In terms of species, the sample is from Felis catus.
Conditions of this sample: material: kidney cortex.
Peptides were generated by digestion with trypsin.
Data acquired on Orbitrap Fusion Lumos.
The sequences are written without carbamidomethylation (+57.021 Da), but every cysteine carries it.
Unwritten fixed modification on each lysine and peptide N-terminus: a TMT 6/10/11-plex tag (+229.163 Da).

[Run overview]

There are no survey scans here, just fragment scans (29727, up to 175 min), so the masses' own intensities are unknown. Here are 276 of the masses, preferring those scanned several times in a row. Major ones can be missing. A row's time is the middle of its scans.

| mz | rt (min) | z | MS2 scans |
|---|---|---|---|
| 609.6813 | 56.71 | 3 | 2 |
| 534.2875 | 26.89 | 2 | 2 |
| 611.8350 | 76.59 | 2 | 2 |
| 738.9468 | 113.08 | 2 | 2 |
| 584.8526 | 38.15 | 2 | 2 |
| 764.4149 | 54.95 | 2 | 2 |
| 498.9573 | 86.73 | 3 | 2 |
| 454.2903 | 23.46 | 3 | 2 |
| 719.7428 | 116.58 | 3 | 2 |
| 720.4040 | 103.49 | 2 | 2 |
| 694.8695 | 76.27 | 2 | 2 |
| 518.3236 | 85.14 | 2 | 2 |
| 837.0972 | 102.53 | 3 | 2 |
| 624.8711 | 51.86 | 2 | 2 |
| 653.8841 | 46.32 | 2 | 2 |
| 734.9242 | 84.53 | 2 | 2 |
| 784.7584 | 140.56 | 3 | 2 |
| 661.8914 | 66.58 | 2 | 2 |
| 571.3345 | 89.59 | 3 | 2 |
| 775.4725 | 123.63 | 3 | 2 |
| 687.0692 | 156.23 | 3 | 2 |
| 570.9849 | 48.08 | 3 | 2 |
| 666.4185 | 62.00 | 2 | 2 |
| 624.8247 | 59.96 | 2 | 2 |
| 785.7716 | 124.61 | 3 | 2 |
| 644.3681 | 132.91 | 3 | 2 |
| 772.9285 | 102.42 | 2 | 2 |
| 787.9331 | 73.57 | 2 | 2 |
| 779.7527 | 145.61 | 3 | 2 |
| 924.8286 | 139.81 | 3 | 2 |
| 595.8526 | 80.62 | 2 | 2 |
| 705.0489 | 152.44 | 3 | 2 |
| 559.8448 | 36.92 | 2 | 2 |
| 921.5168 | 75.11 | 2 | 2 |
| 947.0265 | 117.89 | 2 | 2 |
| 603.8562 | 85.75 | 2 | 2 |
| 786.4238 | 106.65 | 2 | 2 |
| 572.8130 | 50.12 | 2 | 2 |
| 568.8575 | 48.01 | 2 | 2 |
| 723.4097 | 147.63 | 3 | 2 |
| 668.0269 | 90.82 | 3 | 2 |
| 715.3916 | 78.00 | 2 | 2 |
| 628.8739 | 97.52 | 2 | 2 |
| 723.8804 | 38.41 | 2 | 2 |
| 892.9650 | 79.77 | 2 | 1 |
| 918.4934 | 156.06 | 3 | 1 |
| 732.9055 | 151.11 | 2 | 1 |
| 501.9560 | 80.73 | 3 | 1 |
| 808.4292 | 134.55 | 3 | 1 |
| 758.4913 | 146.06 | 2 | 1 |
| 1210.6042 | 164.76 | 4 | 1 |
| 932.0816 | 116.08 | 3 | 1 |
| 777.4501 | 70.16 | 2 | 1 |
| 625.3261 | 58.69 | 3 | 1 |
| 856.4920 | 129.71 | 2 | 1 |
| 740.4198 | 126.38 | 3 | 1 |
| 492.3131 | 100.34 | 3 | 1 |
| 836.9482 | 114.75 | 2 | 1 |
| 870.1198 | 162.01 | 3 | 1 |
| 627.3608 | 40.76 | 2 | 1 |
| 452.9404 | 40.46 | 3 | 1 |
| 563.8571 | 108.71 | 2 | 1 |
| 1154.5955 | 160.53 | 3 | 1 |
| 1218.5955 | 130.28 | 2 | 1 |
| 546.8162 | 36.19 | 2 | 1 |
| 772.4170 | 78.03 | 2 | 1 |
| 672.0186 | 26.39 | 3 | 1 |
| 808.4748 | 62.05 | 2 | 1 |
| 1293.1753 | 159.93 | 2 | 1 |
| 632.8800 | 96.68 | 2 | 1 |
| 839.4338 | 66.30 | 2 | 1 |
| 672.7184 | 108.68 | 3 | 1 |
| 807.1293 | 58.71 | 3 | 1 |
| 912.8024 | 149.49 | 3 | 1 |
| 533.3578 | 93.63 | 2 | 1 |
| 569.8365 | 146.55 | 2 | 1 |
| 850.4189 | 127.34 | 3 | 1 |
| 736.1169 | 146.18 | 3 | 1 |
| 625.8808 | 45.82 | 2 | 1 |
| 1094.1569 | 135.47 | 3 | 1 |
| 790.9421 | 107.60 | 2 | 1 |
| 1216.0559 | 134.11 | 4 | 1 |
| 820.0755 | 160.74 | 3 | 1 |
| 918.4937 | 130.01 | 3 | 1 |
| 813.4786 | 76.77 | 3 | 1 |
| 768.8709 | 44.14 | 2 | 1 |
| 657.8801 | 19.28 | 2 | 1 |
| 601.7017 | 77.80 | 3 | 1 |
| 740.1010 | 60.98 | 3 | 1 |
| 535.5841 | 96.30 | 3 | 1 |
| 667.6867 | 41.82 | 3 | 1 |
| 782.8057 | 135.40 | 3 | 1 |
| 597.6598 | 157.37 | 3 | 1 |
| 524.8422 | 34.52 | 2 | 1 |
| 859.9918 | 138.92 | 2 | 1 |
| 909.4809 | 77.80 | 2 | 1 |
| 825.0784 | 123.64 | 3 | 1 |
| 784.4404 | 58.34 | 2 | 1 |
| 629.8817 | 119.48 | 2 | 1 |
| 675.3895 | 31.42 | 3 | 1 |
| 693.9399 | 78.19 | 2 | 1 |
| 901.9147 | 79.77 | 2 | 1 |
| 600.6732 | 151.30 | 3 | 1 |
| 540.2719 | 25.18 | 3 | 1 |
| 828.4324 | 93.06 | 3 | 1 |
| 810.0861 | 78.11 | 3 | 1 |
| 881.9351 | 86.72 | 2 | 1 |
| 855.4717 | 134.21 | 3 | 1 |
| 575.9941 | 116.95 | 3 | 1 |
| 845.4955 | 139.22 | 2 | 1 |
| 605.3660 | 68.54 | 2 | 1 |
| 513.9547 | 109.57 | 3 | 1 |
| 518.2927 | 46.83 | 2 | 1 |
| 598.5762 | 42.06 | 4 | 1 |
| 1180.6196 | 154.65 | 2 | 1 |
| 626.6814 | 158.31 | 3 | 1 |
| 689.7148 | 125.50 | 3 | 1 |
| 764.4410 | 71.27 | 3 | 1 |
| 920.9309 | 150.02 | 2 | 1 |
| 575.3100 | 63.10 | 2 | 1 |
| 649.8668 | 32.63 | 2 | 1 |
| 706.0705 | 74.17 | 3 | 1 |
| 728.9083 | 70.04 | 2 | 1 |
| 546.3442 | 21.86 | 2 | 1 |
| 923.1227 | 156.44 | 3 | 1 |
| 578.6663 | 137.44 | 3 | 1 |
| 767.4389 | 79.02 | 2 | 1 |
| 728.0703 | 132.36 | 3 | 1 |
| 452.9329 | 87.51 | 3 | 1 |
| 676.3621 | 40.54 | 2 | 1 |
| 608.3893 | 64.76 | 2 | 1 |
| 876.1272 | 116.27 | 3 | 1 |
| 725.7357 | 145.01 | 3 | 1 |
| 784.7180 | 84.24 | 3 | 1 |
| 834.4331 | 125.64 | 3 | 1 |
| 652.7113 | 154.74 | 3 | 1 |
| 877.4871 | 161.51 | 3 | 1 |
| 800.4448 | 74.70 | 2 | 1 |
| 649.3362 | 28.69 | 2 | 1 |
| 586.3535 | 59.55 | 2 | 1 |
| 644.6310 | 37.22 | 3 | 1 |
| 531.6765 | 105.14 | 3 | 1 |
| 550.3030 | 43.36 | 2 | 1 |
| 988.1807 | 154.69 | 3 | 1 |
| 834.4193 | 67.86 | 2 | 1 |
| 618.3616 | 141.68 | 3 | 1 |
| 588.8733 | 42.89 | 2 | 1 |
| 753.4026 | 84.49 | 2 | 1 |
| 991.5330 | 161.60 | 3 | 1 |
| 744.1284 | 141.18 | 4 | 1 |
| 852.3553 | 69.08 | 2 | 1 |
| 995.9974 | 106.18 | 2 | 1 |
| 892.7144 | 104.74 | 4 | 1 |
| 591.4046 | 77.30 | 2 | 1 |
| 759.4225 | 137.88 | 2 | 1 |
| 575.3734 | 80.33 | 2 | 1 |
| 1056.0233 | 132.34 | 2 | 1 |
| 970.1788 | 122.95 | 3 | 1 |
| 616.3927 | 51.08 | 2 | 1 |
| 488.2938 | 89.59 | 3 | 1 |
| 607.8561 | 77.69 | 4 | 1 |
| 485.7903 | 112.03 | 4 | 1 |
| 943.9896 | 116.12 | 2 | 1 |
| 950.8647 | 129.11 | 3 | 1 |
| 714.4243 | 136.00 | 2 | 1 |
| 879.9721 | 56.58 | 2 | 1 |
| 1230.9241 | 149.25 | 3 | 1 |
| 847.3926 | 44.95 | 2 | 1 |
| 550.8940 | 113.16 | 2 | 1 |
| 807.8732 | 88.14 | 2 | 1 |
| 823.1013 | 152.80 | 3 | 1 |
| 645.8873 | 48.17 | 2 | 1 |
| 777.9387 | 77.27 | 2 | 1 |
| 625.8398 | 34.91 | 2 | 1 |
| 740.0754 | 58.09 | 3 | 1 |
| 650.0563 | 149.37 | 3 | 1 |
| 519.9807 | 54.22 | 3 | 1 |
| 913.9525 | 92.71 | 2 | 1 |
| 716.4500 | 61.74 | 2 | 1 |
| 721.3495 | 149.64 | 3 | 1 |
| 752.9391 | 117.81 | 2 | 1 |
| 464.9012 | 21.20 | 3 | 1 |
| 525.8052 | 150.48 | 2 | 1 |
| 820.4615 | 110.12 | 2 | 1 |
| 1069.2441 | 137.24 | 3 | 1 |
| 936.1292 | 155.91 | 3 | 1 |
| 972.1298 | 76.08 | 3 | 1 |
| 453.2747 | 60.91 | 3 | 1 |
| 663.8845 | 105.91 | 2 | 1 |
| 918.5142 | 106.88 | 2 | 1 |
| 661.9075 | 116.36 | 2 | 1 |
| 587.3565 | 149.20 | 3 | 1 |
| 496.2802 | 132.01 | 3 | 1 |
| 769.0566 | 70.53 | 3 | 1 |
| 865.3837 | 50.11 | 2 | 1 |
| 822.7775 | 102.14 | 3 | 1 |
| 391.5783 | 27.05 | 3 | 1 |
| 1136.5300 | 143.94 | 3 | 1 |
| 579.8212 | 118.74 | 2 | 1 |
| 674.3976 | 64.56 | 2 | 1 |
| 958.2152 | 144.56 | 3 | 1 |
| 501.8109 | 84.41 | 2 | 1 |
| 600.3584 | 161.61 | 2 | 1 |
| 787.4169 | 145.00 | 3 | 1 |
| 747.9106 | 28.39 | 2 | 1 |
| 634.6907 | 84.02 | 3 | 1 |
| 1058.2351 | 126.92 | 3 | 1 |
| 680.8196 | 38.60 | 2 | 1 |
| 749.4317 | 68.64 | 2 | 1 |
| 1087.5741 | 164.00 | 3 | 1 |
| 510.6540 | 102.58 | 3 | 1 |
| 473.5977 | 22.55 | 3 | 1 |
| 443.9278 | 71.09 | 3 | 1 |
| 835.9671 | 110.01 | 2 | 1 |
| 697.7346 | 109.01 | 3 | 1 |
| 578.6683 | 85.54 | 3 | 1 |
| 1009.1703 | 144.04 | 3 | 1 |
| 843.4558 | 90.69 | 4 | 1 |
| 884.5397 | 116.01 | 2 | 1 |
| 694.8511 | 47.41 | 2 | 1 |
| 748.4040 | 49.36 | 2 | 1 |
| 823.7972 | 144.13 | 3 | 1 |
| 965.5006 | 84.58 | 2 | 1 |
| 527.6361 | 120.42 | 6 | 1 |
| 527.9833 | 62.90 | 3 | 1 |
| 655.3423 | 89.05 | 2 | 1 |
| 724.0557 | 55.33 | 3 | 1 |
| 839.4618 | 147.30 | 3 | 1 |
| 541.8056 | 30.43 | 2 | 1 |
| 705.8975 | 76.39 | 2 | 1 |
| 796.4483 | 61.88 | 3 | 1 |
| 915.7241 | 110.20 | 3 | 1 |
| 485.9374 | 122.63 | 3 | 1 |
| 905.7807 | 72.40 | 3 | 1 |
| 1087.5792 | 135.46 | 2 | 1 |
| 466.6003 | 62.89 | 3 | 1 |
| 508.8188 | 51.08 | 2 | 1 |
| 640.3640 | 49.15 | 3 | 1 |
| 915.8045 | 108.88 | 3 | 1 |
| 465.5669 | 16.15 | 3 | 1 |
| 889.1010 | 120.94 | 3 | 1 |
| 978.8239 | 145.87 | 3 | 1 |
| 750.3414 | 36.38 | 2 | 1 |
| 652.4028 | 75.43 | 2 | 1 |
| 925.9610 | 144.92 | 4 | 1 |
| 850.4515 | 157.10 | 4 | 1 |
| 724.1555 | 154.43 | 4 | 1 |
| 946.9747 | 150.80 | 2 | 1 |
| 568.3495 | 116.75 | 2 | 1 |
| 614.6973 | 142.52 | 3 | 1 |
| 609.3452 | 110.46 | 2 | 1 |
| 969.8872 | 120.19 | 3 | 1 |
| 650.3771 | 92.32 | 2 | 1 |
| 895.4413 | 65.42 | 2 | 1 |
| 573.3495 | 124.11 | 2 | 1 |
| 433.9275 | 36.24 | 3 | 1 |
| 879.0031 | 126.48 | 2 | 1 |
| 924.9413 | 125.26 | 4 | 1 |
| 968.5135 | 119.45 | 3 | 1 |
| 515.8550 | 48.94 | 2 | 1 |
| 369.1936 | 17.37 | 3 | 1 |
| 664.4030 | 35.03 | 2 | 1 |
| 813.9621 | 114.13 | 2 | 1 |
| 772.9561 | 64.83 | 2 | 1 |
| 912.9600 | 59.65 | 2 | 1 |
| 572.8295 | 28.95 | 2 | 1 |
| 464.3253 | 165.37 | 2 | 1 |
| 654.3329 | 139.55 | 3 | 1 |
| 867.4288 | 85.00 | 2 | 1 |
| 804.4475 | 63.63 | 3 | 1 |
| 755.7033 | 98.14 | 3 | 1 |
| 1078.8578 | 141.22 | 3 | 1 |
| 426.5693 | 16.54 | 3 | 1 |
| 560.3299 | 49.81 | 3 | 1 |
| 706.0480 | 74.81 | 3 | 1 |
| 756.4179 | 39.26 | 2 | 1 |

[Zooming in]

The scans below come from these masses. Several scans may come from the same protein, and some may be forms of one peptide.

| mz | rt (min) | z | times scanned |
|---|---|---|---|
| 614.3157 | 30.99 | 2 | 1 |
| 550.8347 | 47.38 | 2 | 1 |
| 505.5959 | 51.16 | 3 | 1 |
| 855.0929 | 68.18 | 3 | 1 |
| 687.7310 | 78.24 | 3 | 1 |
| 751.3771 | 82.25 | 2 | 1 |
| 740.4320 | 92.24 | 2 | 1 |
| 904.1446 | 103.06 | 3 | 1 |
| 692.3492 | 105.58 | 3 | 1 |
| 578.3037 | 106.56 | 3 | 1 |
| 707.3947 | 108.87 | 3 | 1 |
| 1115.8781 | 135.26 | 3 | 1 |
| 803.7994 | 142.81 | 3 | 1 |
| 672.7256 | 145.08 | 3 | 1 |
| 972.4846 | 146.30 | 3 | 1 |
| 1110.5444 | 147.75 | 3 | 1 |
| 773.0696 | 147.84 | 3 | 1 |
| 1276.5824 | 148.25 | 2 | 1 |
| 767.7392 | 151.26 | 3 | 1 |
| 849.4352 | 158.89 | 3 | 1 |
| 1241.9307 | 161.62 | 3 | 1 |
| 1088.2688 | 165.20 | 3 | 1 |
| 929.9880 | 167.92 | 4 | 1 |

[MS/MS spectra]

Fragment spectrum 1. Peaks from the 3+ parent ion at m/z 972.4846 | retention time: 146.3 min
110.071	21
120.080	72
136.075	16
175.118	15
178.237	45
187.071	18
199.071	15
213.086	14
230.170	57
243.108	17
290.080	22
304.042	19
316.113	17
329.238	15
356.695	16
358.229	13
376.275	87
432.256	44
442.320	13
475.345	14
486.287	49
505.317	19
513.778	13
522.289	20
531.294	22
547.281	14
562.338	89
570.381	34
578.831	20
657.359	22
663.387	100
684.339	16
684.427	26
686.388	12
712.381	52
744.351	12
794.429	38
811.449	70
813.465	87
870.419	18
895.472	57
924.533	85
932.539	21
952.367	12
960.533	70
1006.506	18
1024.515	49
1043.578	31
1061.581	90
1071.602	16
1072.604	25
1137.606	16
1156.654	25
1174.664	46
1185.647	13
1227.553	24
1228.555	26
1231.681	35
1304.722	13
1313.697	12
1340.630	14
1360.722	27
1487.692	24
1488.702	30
Best match: VIQNEFTLGEECELETMTGEK - 99%
Labelled peaks: 120.08 [immonium F], 187.07 [int GE], 230.17 [intact tag], 243.11 [int QN], 290.08 [int EC], 316.11 [int GEE], 329.24 [b1], 376.28 [y1], 442.32 [b2], 505.32 [y2], 562.34 [y3], 570.38 [b3], 663.39 [y4], 684.43 [b4], 794.43 [y5], 813.47 [b5], 895.47 [y6], 932.54 [a6], 960.53 [b6], 1006.51 [y7-H2O], 1024.52 [y7], 1043.58 [b7-H2O], 1061.58 [b7], 1137.61 [y8], 1156.65 [b8-H2O], 1174.66 [b8], 1228.56 [y19-H2O++], 1231.68 [b9], 1360.72 [b10]

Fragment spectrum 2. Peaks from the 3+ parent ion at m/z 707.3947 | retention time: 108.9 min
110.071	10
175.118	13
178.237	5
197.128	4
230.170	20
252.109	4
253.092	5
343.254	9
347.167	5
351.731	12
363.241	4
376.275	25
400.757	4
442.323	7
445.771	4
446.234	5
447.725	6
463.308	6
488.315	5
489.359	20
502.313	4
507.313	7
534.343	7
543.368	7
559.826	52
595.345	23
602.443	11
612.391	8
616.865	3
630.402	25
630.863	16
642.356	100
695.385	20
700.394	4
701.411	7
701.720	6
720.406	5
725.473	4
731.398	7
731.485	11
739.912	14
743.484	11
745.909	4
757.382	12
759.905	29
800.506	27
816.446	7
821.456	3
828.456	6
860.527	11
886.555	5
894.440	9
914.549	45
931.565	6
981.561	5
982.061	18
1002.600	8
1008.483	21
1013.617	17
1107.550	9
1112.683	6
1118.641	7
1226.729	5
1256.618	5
Best match: LVTSIGNVVNHDPVVGDR - 99%
Labelled peaks: 110.07 [immonium H], 175.12 [y1], 197.13 [int PV], 230.17 [intact tag], 252.11 [int NH], 253.09 [int HD], 343.25 [b1], 347.17 [y3], 442.32 [b2], 446.23 [y4], 447.73 [y8++], 543.37 [b3], 612.39 [b4-H2O], 630.40 [b4], 642.36 [y6], 701.72 [prec-NH3+++], 725.47 [b5-H2O], 731.40 [b12-NH3++], 739.91 [b12++], 743.48 [b5], 757.38 [y7], 800.51 [b6], 886.56 [a7], 894.44 [y8], 914.55 [b7], 1008.48 [y9], 1013.62 [b8], 1107.55 [y10], 1112.68 [b9], 1226.73 [b10]

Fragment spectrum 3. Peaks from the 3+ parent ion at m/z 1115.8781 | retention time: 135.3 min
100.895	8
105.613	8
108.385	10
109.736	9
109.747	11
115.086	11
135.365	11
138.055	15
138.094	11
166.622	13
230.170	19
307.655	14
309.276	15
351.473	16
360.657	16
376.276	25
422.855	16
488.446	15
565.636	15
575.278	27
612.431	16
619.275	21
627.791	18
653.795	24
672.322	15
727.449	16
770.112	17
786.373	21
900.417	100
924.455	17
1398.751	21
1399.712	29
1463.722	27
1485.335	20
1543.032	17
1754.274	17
Best match: ACNPNNPQECLLLEPGLDDIM(ox)ENSK - 90%
Labelled peaks: 230.17 [intact tag], 376.28 [y1], 575.28 [b3], 786.37 [b5], 900.42 [b6], 924.46 [y22+++], 1463.72 [y11]

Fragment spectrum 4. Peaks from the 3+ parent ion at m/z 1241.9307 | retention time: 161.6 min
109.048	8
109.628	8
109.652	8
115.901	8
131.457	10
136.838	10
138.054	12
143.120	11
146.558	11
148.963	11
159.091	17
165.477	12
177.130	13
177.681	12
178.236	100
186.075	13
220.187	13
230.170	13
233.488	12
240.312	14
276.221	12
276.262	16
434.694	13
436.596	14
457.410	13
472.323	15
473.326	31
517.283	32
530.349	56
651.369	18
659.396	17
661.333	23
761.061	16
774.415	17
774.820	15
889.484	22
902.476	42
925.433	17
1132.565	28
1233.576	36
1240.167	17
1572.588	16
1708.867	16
Best match: ATDGSLQSEDWALNMEICDIINETEEGPK - 90%
Labelled peaks: 159.09 [immonium W], 230.17 [intact tag], 473.33 [y2], 517.28 [b3], 530.35 [y3], 659.40 [y4], 661.33 [b5], 774.42 [b6], 889.48 [y6], 902.48 [b7], 1132.57 [y8], 1233.58 [b10]

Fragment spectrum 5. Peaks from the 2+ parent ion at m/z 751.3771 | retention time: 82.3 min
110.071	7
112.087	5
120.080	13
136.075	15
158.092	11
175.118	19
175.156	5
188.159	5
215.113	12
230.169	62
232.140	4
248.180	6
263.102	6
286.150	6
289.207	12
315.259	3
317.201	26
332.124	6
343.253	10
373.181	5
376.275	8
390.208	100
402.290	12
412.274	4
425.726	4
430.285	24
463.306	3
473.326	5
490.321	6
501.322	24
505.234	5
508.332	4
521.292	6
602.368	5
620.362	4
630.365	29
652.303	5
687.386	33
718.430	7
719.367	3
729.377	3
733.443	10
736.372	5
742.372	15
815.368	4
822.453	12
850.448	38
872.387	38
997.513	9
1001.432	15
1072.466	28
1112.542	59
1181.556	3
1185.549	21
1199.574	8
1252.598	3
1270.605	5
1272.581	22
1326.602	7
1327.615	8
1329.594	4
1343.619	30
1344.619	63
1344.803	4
Best match: SLAEGYFDSAGR - 99%
Labelled peaks: 112.09 [immonium R-NH3], 120.08 [immonium F], 136.08 [immonium Y], 158.09 [y1-NH3], 175.12 [y1], 215.11 [y2-NH3], 230.17 [intact tag], 232.14 [y2], 263.10 [int FD], 286.15 [y3-NH3], 289.21 [a1], 317.20 [b1], 373.18 [y4-NH3], 390.21 [y4], 402.29 [a2], 412.27 [b2-H2O], 430.29 [b2], 473.33 [a3], 501.32 [b3], 505.23 [y5], 602.37 [a4], 630.37 [b4], 652.30 [y6], 687.39 [b5], 742.37 [prec-H2O++], 815.37 [y7], 822.45 [a6], 850.45 [b6], 872.39 [y8], 997.51 [b7], 1001.43 [y9], 1072.47 [y10], 1112.54 [b8], 1181.56 [b9-H2O], 1185.55 [y11], 1199.57 [b9], 1252.60 [b10-H2O], 1270.61 [b10]

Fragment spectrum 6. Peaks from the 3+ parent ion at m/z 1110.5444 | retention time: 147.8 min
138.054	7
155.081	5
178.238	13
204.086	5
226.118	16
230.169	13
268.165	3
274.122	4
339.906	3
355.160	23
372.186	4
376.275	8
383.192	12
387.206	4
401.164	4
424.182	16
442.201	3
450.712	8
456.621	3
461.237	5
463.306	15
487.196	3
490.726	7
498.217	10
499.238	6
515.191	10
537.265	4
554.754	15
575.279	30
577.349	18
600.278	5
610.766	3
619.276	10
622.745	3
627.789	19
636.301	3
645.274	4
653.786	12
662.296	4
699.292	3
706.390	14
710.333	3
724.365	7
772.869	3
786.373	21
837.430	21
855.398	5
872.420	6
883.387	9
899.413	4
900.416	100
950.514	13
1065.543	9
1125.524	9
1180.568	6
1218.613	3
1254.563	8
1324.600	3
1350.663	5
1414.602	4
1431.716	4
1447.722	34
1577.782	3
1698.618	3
Compared with scan 3, the neutral mass is about 16.00 Da lighter. Shared peaks include scan 3's b3, b5, b6 and y1. Shifted by that mass: that scan's y11 to 1447.72.
Best match: ACNPNNPQECLLLEPGLDDIMENSK - 99%
Labelled peaks: 155.08 [int PG], 226.12 [int PQ], 230.17 [intact tag], 268.17 [int PGL], 274.12 [int CL], 355.16 [int PQE], 376.28 [y1], 383.19 [int PGLD], 387.21 [int CLL], 401.16 [int GLDD], 461.24 [b2], 463.31 [y2], 498.22 [int PGLDD], 515.19 [int PQEC], 575.28 [b3], 577.35 [y3], 706.39 [y4], 724.37 [y11++], 786.37 [b5], 837.43 [y5], 872.42 [a6], 883.39 [b6-NH3], 900.42 [b6], 950.51 [y6], 1065.54 [y7], 1125.52 [b8], 1180.57 [y8], 1254.56 [b9], 1350.66 [y10], 1414.60 [b10], 1447.72 [y11]

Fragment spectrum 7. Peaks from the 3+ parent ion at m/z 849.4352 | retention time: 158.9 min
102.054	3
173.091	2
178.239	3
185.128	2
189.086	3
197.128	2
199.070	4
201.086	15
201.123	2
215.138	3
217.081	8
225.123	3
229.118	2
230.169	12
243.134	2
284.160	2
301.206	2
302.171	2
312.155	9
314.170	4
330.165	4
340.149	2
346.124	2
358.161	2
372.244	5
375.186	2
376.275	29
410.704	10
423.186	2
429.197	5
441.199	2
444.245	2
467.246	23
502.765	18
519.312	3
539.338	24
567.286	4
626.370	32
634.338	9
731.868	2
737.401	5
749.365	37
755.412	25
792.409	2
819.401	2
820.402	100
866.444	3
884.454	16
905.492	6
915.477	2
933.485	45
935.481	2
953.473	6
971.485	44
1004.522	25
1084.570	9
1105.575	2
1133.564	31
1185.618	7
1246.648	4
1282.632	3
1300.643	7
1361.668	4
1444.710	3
Best match: AAFDDAIAELDTLSEESYK - 99%
Labelled peaks: 102.05 [immonium E], 173.09 [int AE-CO], 185.13 [int AI], 189.09 [int DT-CO], 197.13 [int TL-H2O], 199.07 [int DT-H2O], 201.09 [int AE], 201.12 [int LS], 215.14 [int TL], 217.08 [int DT], 225.12 [int EL-H2O], 229.12 [int LD], 230.17 [intact tag], 243.13 [int EL], 284.16 [int TLS-H2O], 301.21 [b1], 302.17 [int TLS], 312.16 [int LDT-H2O], 314.17 [int IAE], 330.17 [int LDT], 340.15 [int ELD-H2O], 346.12 [int SEE], 358.16 [int ELD], 372.24 [b2], 376.28 [y1], 429.20 [int AELD], 519.31 [b3], 539.34 [y2], 626.37 [y3], 634.34 [b4], 737.40 [y4-H2O], 749.37 [b5], 755.41 [y4], 792.41 [a6], 820.40 [b6], 866.44 [y5-H2O], 884.45 [y5], 905.49 [a7], 915.48 [b7-H2O], 933.49 [b7], 953.47 [y6-H2O], 971.49 [y6], 1004.52 [b8], 1084.57 [y7], 1105.58 [a9], 1133.56 [b9], 1185.62 [y8], 1246.65 [b10], 1282.63 [y9-H2O], 1300.64 [y9], 1361.67 [b11], 1444.71 [b12-H2O]

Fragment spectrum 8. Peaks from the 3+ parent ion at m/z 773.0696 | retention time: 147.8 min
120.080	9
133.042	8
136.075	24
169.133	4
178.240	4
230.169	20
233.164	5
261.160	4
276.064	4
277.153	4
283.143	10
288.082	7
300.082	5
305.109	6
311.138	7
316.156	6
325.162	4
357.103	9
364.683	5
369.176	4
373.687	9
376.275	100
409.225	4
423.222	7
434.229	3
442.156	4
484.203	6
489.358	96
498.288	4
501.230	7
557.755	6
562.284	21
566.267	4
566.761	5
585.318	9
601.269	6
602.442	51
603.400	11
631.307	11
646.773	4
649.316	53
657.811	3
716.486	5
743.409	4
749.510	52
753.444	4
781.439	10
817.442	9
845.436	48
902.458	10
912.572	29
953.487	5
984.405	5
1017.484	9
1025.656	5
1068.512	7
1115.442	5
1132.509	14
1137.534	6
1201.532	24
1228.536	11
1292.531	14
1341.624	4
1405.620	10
Best match: M(ox)GQSPVGDDCLYFLLK - 99%
Labelled peaks: 120.08 [immonium F], 133.04 [immonium C(cam)], 136.08 [immonium Y], 230.17 [intact tag], 233.16 [int FL-CO], 261.16 [int FL], 276.06 [int DC], 277.15 [int LY], 283.14 [int YF-CO], 288.08 [int GDD], 311.14 [int YF], 369.18 [int PVGD], 376.28 [y1], 434.23 [b2], 484.20 [int PVGDD], 489.36 [y2], 498.29 [b3-CH4SO], 562.28 [b3], 585.32 [b4-CH4SO], 602.44 [y3], 631.31 [b4-H2O], 649.32 [b4], 749.51 [y4], 781.44 [b6-CH4SO], 817.44 [a6], 845.44 [b6], 902.46 [b7], 912.57 [y5], 953.49 [b8-CH4SO], 1017.48 [b8], 1025.66 [y6], 1068.51 [b9-CH4SO], 1132.51 [b9], 1228.54 [b10-CH4SO], 1292.53 [b10], 1341.62 [b11-CH4SO], 1405.62 [b11]

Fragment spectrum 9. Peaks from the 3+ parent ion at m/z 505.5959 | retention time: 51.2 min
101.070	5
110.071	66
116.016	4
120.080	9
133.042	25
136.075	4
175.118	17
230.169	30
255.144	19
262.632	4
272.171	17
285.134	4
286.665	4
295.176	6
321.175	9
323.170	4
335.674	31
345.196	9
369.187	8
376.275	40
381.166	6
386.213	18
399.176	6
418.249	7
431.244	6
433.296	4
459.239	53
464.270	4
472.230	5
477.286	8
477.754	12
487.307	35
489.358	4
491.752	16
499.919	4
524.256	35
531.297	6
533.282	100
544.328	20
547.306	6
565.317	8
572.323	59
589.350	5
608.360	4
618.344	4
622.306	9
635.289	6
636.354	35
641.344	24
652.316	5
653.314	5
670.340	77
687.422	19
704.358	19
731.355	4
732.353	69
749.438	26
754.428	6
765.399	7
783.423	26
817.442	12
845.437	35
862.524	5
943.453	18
Best match: DNLCLHFNPR - 99%
Labelled peaks: 110.07 [immonium H], 120.08 [immonium F], 133.04 [immonium C(cam)], 175.12 [y1], 230.17 [intact tag], 255.14 [y2-NH3], 272.17 [y2], 285.13 [int HF], 335.67 [y5++], 345.20 [b1], 369.19 [y3-NH3], 386.21 [y3], 399.18 [int HFN], 431.24 [a2], 459.24 [b2], 472.23 [y7++], 491.75 [b6++], 499.92 [prec-NH3+++], 533.28 [y4], 544.33 [a3], 572.32 [b3], 622.31 [b8++], 653.31 [y5-NH3], 670.34 [y5], 704.36 [a4], 732.35 [b4], 783.42 [y6], 817.44 [a5], 845.44 [b5], 943.45 [y7]

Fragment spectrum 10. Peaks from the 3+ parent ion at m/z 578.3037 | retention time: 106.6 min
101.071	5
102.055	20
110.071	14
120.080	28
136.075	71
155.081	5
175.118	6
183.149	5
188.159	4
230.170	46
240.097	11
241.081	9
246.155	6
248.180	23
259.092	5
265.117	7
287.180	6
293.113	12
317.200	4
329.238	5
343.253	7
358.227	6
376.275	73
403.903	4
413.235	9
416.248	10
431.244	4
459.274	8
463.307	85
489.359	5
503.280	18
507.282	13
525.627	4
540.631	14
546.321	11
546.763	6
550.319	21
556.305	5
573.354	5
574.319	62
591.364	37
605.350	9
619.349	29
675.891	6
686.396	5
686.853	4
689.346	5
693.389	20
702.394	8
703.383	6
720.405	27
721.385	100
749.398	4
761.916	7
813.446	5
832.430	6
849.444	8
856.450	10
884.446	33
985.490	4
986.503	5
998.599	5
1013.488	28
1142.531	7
Best match: WSAFYEEQSK - 99%
Labelled peaks: 101.07 [immonium Q], 102.06 [immonium E], 120.08 [immonium F], 136.08 [immonium Y], 230.17 [intact tag], 241.08 [int EE-H2O], 259.09 [int EE], 265.12 [int YE-CO], 287.18 [y3-H2O++], 293.11 [int YE], 376.28 [y1], 416.25 [b1], 463.31 [y2], 503.28 [b2], 546.32 [a3], 556.31 [b3-H2O], 573.35 [y3-H2O], 574.32 [b3], 591.36 [y3], 693.39 [a4], 702.39 [y4-H2O], 720.41 [y4], 721.39 [b4], 849.44 [y5], 856.45 [a5], 884.45 [b5], 985.49 [a6], 1013.49 [b6], 1142.53 [b7]

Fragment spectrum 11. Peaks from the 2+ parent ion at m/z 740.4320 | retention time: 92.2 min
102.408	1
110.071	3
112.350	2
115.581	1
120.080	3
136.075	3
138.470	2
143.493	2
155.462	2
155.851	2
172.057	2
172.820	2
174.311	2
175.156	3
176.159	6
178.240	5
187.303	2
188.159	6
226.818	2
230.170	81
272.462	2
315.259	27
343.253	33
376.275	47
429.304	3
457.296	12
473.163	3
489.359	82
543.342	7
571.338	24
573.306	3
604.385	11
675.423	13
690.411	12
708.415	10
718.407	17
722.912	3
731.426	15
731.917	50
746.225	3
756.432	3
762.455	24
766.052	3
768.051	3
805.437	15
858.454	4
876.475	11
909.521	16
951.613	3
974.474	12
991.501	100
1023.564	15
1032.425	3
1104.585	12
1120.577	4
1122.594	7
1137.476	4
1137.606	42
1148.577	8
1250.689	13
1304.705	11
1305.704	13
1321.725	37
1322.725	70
Best match: INNFSADIK - 99%
Labelled peaks: 120.08 [immonium F], 230.17 [intact tag], 315.26 [a1], 343.25 [b1], 376.28 [y1], 429.30 [a2], 457.30 [b2], 489.36 [y2], 543.34 [a3], 571.34 [b3], 604.39 [y3], 675.42 [y4], 690.41 [a4], 718.41 [b4], 731.43 [prec-H2O++], 731.92 [prec-NH3++], 762.46 [y5], 805.44 [b5], 876.48 [b6], 909.52 [y6], 974.47 [b7-NH3], 991.50 [b7], 1023.56 [y7], 1104.59 [b8], 1120.58 [y8-NH3], 1137.61 [y8]

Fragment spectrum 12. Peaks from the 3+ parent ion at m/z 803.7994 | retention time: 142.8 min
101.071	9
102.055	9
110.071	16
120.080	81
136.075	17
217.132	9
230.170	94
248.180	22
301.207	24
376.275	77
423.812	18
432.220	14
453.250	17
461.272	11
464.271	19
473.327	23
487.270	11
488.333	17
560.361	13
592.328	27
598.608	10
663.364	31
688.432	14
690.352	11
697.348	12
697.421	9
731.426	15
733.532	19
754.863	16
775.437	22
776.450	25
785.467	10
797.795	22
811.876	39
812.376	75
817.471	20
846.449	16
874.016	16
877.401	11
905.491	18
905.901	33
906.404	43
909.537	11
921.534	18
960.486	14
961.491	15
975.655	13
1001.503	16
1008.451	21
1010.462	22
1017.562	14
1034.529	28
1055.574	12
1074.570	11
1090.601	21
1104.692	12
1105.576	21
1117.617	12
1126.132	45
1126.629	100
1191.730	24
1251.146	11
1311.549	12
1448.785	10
Best match: AYQALEEALSEEIKK - 99%
Labelled peaks: 101.07 [immonium Q], 102.06 [immonium E], 136.08 [immonium Y], 230.17 [intact tag], 301.21 [b1], 376.28 [y1], 423.81 [y3++], 464.27 [b2], 488.33 [y4++], 592.33 [b3], 663.36 [b4], 688.43 [y8++], 733.53 [y2], 776.45 [b5], 797.80 [prec-H2O+++], 817.47 [y10++], 874.02 [y11++], 905.49 [b6], 909.54 [y12++], 975.66 [y4], 1017.56 [b14++], 1034.53 [b7], 1104.69 [y5], 1105.58 [b8], 1191.73 [y6]

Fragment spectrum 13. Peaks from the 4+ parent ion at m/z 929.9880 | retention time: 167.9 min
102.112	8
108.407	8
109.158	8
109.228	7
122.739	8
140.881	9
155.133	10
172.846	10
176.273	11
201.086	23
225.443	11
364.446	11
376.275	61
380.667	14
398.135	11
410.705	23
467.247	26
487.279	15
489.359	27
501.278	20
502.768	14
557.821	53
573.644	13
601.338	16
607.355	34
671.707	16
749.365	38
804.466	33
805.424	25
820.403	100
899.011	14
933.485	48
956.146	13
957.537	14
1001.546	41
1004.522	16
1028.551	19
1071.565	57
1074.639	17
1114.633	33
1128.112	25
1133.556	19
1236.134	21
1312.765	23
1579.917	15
Compared with scan 7, this peptide measures about 1170.64 Da heavier. Shared peaks include scan 7's b5, b6, b7, b8 and b9.
Best match: AAFDDAIAELDTLSEESYKDSTLIMQLLR - 90%
Labelled peaks: 749.37 [b5], 820.40 [b6], 899.01 [y13++], 933.49 [b7], 1004.52 [b8], 1028.55 [y25+++], 1071.57 [y16++], 1074.64 [y9], 1128.11 [y17++], 1133.56 [b9], 1236.13 [y19++]

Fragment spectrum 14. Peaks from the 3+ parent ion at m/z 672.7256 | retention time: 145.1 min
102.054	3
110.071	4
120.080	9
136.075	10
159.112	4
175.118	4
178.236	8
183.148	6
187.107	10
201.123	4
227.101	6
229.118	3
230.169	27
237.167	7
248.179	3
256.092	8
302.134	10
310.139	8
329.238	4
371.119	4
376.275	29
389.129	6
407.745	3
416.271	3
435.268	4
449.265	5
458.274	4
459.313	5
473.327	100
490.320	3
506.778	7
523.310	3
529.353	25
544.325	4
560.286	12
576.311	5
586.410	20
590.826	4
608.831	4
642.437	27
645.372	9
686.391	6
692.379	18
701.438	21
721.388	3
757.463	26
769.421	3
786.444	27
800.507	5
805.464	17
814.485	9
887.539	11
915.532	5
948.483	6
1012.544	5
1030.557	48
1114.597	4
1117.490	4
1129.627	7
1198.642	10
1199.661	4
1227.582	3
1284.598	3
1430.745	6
Best match: VSLLDGTDVSVDLPK - 99%
Labelled peaks: 159.11 [int VS-CO], 187.11 [int VS], 201.12 [int SL], 229.12 [int LD], 230.17 [intact tag], 237.17 [y2++], 302.13 [int DVS], 329.24 [b1], 376.28 [y1], 389.13 [int DGTD], 416.27 [b2], 435.27 [y6-H2O++], 473.33 [y2], 529.35 [b3], 586.41 [y3], 642.44 [b4], 701.44 [y4], 757.46 [b5], 800.51 [y5], 814.49 [b6], 887.54 [y6], 915.53 [b7], 1012.54 [b8-H2O], 1030.56 [b8], 1129.63 [b9], 1198.64 [b10-H2O], 1430.75 [b12]

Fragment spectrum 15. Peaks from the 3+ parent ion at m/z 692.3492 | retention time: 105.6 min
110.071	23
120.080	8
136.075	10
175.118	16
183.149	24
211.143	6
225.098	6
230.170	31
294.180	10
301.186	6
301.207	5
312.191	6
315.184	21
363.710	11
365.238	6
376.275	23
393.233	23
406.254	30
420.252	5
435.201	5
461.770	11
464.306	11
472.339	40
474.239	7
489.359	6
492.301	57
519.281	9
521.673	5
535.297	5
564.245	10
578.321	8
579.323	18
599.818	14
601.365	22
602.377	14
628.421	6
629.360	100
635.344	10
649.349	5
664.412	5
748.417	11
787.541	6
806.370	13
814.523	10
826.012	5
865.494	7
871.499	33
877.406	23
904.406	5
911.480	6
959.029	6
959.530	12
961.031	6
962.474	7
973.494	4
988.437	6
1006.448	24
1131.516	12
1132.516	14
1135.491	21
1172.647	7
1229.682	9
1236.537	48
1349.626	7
Best match: no peptide assigned

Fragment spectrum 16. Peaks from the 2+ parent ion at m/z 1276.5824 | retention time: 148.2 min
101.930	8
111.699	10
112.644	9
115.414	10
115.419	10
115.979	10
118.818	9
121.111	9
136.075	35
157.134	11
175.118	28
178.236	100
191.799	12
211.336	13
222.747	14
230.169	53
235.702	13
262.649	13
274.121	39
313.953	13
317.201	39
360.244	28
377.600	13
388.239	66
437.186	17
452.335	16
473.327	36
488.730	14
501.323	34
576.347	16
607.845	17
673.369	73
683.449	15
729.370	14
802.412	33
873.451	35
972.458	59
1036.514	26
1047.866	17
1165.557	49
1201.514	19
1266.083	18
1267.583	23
Best match: SALGDEAYEWNDNEMYLFR - 99%
Labelled peaks: 136.08 [immonium Y], 175.12 [y1], 230.17 [intact tag], 317.20 [b1], 360.24 [a2], 388.24 [b2], 473.33 [a3], 501.32 [b3], 673.37 [b5], 729.37 [y5], 802.41 [b6], 873.45 [b7], 972.46 [y7], 1036.51 [b8], 1165.56 [b9], 1201.51 [y9], 1267.58 [prec-H2O++]

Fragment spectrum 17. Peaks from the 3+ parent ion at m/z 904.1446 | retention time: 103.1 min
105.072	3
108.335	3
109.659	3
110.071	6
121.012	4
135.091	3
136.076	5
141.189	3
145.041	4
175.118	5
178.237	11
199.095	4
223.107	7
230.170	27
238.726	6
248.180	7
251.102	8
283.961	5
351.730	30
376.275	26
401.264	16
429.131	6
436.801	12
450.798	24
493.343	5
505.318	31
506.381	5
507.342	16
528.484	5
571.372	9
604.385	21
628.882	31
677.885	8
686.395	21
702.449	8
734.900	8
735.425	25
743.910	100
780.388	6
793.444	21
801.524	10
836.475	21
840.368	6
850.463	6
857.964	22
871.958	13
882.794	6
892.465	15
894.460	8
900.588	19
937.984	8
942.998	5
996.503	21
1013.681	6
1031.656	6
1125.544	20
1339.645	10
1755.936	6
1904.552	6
Best match: KDVVIQDDDVECTMVEK - 99%
Labelled peaks: 230.17 [intact tag], 351.73 [b2++], 376.28 [y1], 401.26 [b3++], 450.80 [b4++], 505.32 [y2], 507.34 [b5++], 571.37 [b6++], 604.39 [y3], 628.88 [b7++], 677.89 [b8-NH3++], 686.40 [b8++], 702.45 [b2], 734.90 [b9-H2O++], 735.43 [y4], 743.91 [b9++], 793.44 [b10++], 801.52 [b3], 836.48 [y5], 840.37 [y12-H2O++], 857.96 [b11++], 900.59 [b4], 937.98 [b12++], 996.50 [y6], 1013.68 [b5], 1125.54 [y7], 1339.65 [y9]

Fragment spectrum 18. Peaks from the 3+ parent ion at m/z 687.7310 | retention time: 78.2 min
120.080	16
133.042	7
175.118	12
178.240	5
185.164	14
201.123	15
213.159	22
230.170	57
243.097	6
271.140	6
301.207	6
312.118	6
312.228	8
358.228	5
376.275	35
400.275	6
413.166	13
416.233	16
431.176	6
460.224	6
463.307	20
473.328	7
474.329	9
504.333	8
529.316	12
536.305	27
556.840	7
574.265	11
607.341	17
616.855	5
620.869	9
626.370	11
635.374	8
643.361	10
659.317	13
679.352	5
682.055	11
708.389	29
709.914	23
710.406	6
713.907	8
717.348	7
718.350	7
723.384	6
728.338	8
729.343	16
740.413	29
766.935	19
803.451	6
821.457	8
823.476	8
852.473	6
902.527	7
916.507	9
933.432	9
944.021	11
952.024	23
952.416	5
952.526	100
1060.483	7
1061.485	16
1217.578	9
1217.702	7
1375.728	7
Best match: GEIPKEQWMQK - 99%
Labelled peaks: 230.17 [intact tag], 376.28 [y1], 416.23 [b2], 504.33 [y2], 529.32 [b3], 556.84 [b6++], 620.87 [b7++], 626.37 [b4], 635.37 [y3], 682.06 [prec-NH3+++], 713.91 [b8++], 766.94 [y8++], 821.46 [y4], 823.48 [y9++]

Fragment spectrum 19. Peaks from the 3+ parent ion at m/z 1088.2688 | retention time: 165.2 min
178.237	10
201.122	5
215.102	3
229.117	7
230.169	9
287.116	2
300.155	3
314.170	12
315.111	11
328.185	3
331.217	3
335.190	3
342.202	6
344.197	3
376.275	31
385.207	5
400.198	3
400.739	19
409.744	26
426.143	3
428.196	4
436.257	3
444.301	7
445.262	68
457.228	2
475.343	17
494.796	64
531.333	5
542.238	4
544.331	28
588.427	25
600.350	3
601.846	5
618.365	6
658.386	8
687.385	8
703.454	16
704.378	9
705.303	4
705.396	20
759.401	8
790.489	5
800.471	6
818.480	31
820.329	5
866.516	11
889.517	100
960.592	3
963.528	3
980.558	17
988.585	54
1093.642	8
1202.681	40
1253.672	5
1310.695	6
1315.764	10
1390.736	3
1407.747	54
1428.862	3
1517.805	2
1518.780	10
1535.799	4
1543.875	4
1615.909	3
Best match: TISSSLAVVDLIDAIQPGCINYDLVK - 99%
Labelled peaks: 201.12 [int IS], 215.10 [int VD], 229.12 [int DL], 230.17 [intact tag], 300.16 [int IDA], 314.17 [int VVD], 315.11 [int PGC], 328.19 [int VDL], 331.22 [b1], 342.20 [int DLI], 376.28 [y1], 385.21 [int AVVD], 428.20 [int PGCI], 444.30 [b2], 457.23 [int DLID], 475.34 [y2], 531.33 [b3], 542.24 [int PGCIN], 588.43 [y3], 600.35 [b4-H2O], 618.37 [b4], 687.39 [b5-H2O], 703.45 [y4], 704.38 [y10++], 705.30 [int PGCINY], 705.40 [b5], 759.40 [y11-H2O++], 790.49 [a6], 800.47 [b6-H2O], 818.48 [b6], 866.52 [y5], 889.52 [b7], 960.59 [a8], 963.53 [y6-NH3], 980.56 [y6], 988.59 [b8], 1093.64 [y7], 1202.68 [b10], 1253.67 [y8], 1310.70 [y9], 1315.76 [b11], 1407.75 [y10], 1517.81 [y11-H2O], 1518.78 [y11-NH3], 1535.80 [y11], 1543.88 [b13]

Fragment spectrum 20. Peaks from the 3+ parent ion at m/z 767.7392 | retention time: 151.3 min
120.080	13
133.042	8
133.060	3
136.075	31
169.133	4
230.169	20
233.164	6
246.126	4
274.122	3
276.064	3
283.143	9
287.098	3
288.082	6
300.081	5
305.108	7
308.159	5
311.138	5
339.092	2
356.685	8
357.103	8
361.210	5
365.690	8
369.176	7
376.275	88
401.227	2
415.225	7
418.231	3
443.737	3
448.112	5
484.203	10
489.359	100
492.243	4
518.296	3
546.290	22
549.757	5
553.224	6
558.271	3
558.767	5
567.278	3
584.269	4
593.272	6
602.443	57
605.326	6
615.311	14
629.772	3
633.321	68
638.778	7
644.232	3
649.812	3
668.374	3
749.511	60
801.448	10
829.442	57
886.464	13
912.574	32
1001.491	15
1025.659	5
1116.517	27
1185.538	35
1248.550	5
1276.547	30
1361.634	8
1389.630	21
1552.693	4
Compared with scan 8, the neutral mass is about 15.99 Da lighter. The peaks in common include that scan's y1, y2, y3, y4, y5 and y6. Shifted by that mass: that scan's b2 to 418.23, b3 to 546.29, b4 to 633.32, b6 to 829.44, b7 to 886.46.
Best match: MGQSPVGDDCLYFLLK - 99%
Labelled peaks: 120.08 [immonium F], 133.04 [immonium C(cam)], 136.08 [immonium Y], 230.17 [intact tag], 246.13 [int CL-CO], 274.12 [int CL], 276.06 [int DC], 283.14 [int YF-CO], 288.08 [int GDD], 311.14 [int YF], 361.21 [b1], 369.18 [int PVGD], 376.28 [y1], 418.23 [b2], 448.11 [int GDDC], 484.20 [int PVGDD], 489.36 [y2], 518.30 [a3], 546.29 [b3], 602.44 [y3], 605.33 [a4], 615.31 [b4-H2O], 633.32 [b4], 644.23 [int PVGDDC], 749.51 [y4], 801.45 [a6], 829.44 [b6], 886.46 [b7], 912.57 [y5], 1001.49 [b8], 1025.66 [y6], 1116.52 [b9], 1248.55 [a10], 1276.55 [b10], 1361.63 [a11], 1389.63 [b11], 1552.69 [b12]

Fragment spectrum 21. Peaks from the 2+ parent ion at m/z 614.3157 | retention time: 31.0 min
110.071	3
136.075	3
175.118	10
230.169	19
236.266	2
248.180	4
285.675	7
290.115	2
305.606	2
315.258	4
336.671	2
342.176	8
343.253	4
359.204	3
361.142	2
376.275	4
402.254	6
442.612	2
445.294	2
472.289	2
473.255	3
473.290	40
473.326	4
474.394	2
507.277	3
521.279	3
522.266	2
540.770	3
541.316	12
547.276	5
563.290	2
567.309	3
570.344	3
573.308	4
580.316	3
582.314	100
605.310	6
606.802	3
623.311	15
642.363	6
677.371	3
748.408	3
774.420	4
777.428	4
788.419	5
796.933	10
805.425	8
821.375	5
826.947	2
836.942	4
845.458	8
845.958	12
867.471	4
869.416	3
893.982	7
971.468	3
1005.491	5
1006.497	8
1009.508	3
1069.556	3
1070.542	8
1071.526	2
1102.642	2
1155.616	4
Best match: LM(ox)DTYPSR - 90%
Labelled peaks: 136.08 [immonium Y], 175.12 [y1], 230.17 [intact tag], 315.26 [a1], 342.18 [y3-NH3], 343.25 [b1], 359.20 [y3], 522.27 [y4], 541.32 [b3-CH4SO], 582.31 [prec-CH4SO++], 605.31 [b3], 623.31 [y5], 642.36 [b4-CH4SO], 805.43 [b5-CH4SO], 821.38 [y7-CH4SO], 869.42 [b5]

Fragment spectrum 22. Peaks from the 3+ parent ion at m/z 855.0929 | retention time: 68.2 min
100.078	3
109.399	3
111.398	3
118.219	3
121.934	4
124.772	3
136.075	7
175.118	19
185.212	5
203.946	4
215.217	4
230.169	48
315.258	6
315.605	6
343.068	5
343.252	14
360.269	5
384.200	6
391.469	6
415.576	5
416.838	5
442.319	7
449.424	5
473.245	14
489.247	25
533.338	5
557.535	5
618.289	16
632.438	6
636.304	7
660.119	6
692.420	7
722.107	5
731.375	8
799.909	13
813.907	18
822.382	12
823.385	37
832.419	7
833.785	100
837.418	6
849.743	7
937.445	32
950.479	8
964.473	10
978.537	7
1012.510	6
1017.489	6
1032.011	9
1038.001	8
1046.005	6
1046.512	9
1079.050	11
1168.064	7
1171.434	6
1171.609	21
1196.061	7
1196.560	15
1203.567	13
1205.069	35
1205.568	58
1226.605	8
Best match: no confident match

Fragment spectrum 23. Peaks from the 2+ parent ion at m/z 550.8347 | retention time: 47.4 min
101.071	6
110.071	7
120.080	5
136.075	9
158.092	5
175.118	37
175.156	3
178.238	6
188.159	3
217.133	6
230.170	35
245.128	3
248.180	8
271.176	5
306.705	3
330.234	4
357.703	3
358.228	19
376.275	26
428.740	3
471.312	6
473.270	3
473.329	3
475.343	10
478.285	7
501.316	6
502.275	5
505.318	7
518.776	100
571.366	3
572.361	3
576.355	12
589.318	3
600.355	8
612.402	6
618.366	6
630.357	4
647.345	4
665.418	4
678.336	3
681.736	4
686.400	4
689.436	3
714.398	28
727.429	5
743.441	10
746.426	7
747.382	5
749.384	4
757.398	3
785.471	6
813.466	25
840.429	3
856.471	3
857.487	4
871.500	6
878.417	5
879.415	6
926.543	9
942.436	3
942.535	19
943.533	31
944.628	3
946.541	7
Best match: QIENVLR - 98%
Labelled peaks: 101.07 [immonium Q], 158.09 [y1-NH3], 175.12 [y1], 230.17 [intact tag], 271.18 [y2-NH3], 330.23 [a1], 358.23 [b1], 471.31 [b2], 501.32 [y4], 572.36 [a3], 600.36 [b3], 630.36 [y5], 686.40 [a4], 714.40 [b4], 743.44 [y6], 785.47 [a5], 813.47 [b5], 926.54 [b6]

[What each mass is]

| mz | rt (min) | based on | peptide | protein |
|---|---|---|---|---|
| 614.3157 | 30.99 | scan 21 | LM(ox)DTYPSR | ACE2 |
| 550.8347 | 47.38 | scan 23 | QIENVLR | EIF2S2 |
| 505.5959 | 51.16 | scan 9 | DNLCLHFNPR | LGALS1 |
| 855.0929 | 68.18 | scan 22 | unassigned | - |
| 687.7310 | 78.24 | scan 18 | GEIPKEQWMQK | ACE2 |
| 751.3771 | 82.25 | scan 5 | SLAEGYFDSAGR | LANCL1 |
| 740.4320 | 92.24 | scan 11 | INNFSADIK | PLS3 |
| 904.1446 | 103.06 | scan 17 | KDVVIQDDDVECTMVEK | PRKCA |
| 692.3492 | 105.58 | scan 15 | unassigned | - |
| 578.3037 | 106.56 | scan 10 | WSAFYEEQSK | ACE2 |
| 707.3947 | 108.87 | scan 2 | LVTSIGNVVNHDPVVGDR | PYGL |
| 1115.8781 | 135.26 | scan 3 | ACNPNNPQECLLLEPGLDDIM(ox)ENSK | ACE2 |
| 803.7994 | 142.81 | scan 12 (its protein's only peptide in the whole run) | AYQALEEALSEEIKK | GUK1 (rests on one peptide) |
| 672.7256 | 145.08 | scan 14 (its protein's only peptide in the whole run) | VSLLDGTDVSVDLPK | EPB41L5 (rests on one peptide) |
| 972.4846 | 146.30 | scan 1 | VIQNEFTLGEECELETMTGEK | FABP1 |
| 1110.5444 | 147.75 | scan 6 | ACNPNNPQECLLLEPGLDDIMENSK | ACE2 |
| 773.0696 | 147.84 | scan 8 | M(ox)GQSPVGDDCLYFLLK | NNMT |
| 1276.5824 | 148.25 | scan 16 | SALGDEAYEWNDNEMYLFR | ACE2 |
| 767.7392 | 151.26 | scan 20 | MGQSPVGDDCLYFLLK | NNMT |
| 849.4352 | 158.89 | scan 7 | AAFDDAIAELDTLSEESYK | YWHAE |
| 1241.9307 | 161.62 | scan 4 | ATDGSLQSEDWALNMEICDIINETEEGPK | TOM1 |
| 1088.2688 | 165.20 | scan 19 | TISSSLAVVDLIDAIQPGCINYDLVK | PLS3 |
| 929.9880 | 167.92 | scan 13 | AAFDDAIAELDTLSEESYKDSTLIMQLLR | YWHAE |

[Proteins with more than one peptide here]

- Scans 3, 6, 10, 16, 18 and 21: 5 peptides of Angiotensin-converting enzyme 2 (ACE2, Q56H28). These scans cover residues 69-78, 132-156, 248-255, 466-476 and 626-644 of its 805 residues.
- Scans 7 and 13: 2 peptides of 14-3-3 domain-containing protein (YWHAE, A0ABI8AMK1). These scans cover residues 197-225 of its 240 residues.
- Scans 11 and 19: 2 peptides of Plastin-3 (PLS3, A0ABI7VY50). These scans cover residues 289-297 and 557-582 of its 639 residues.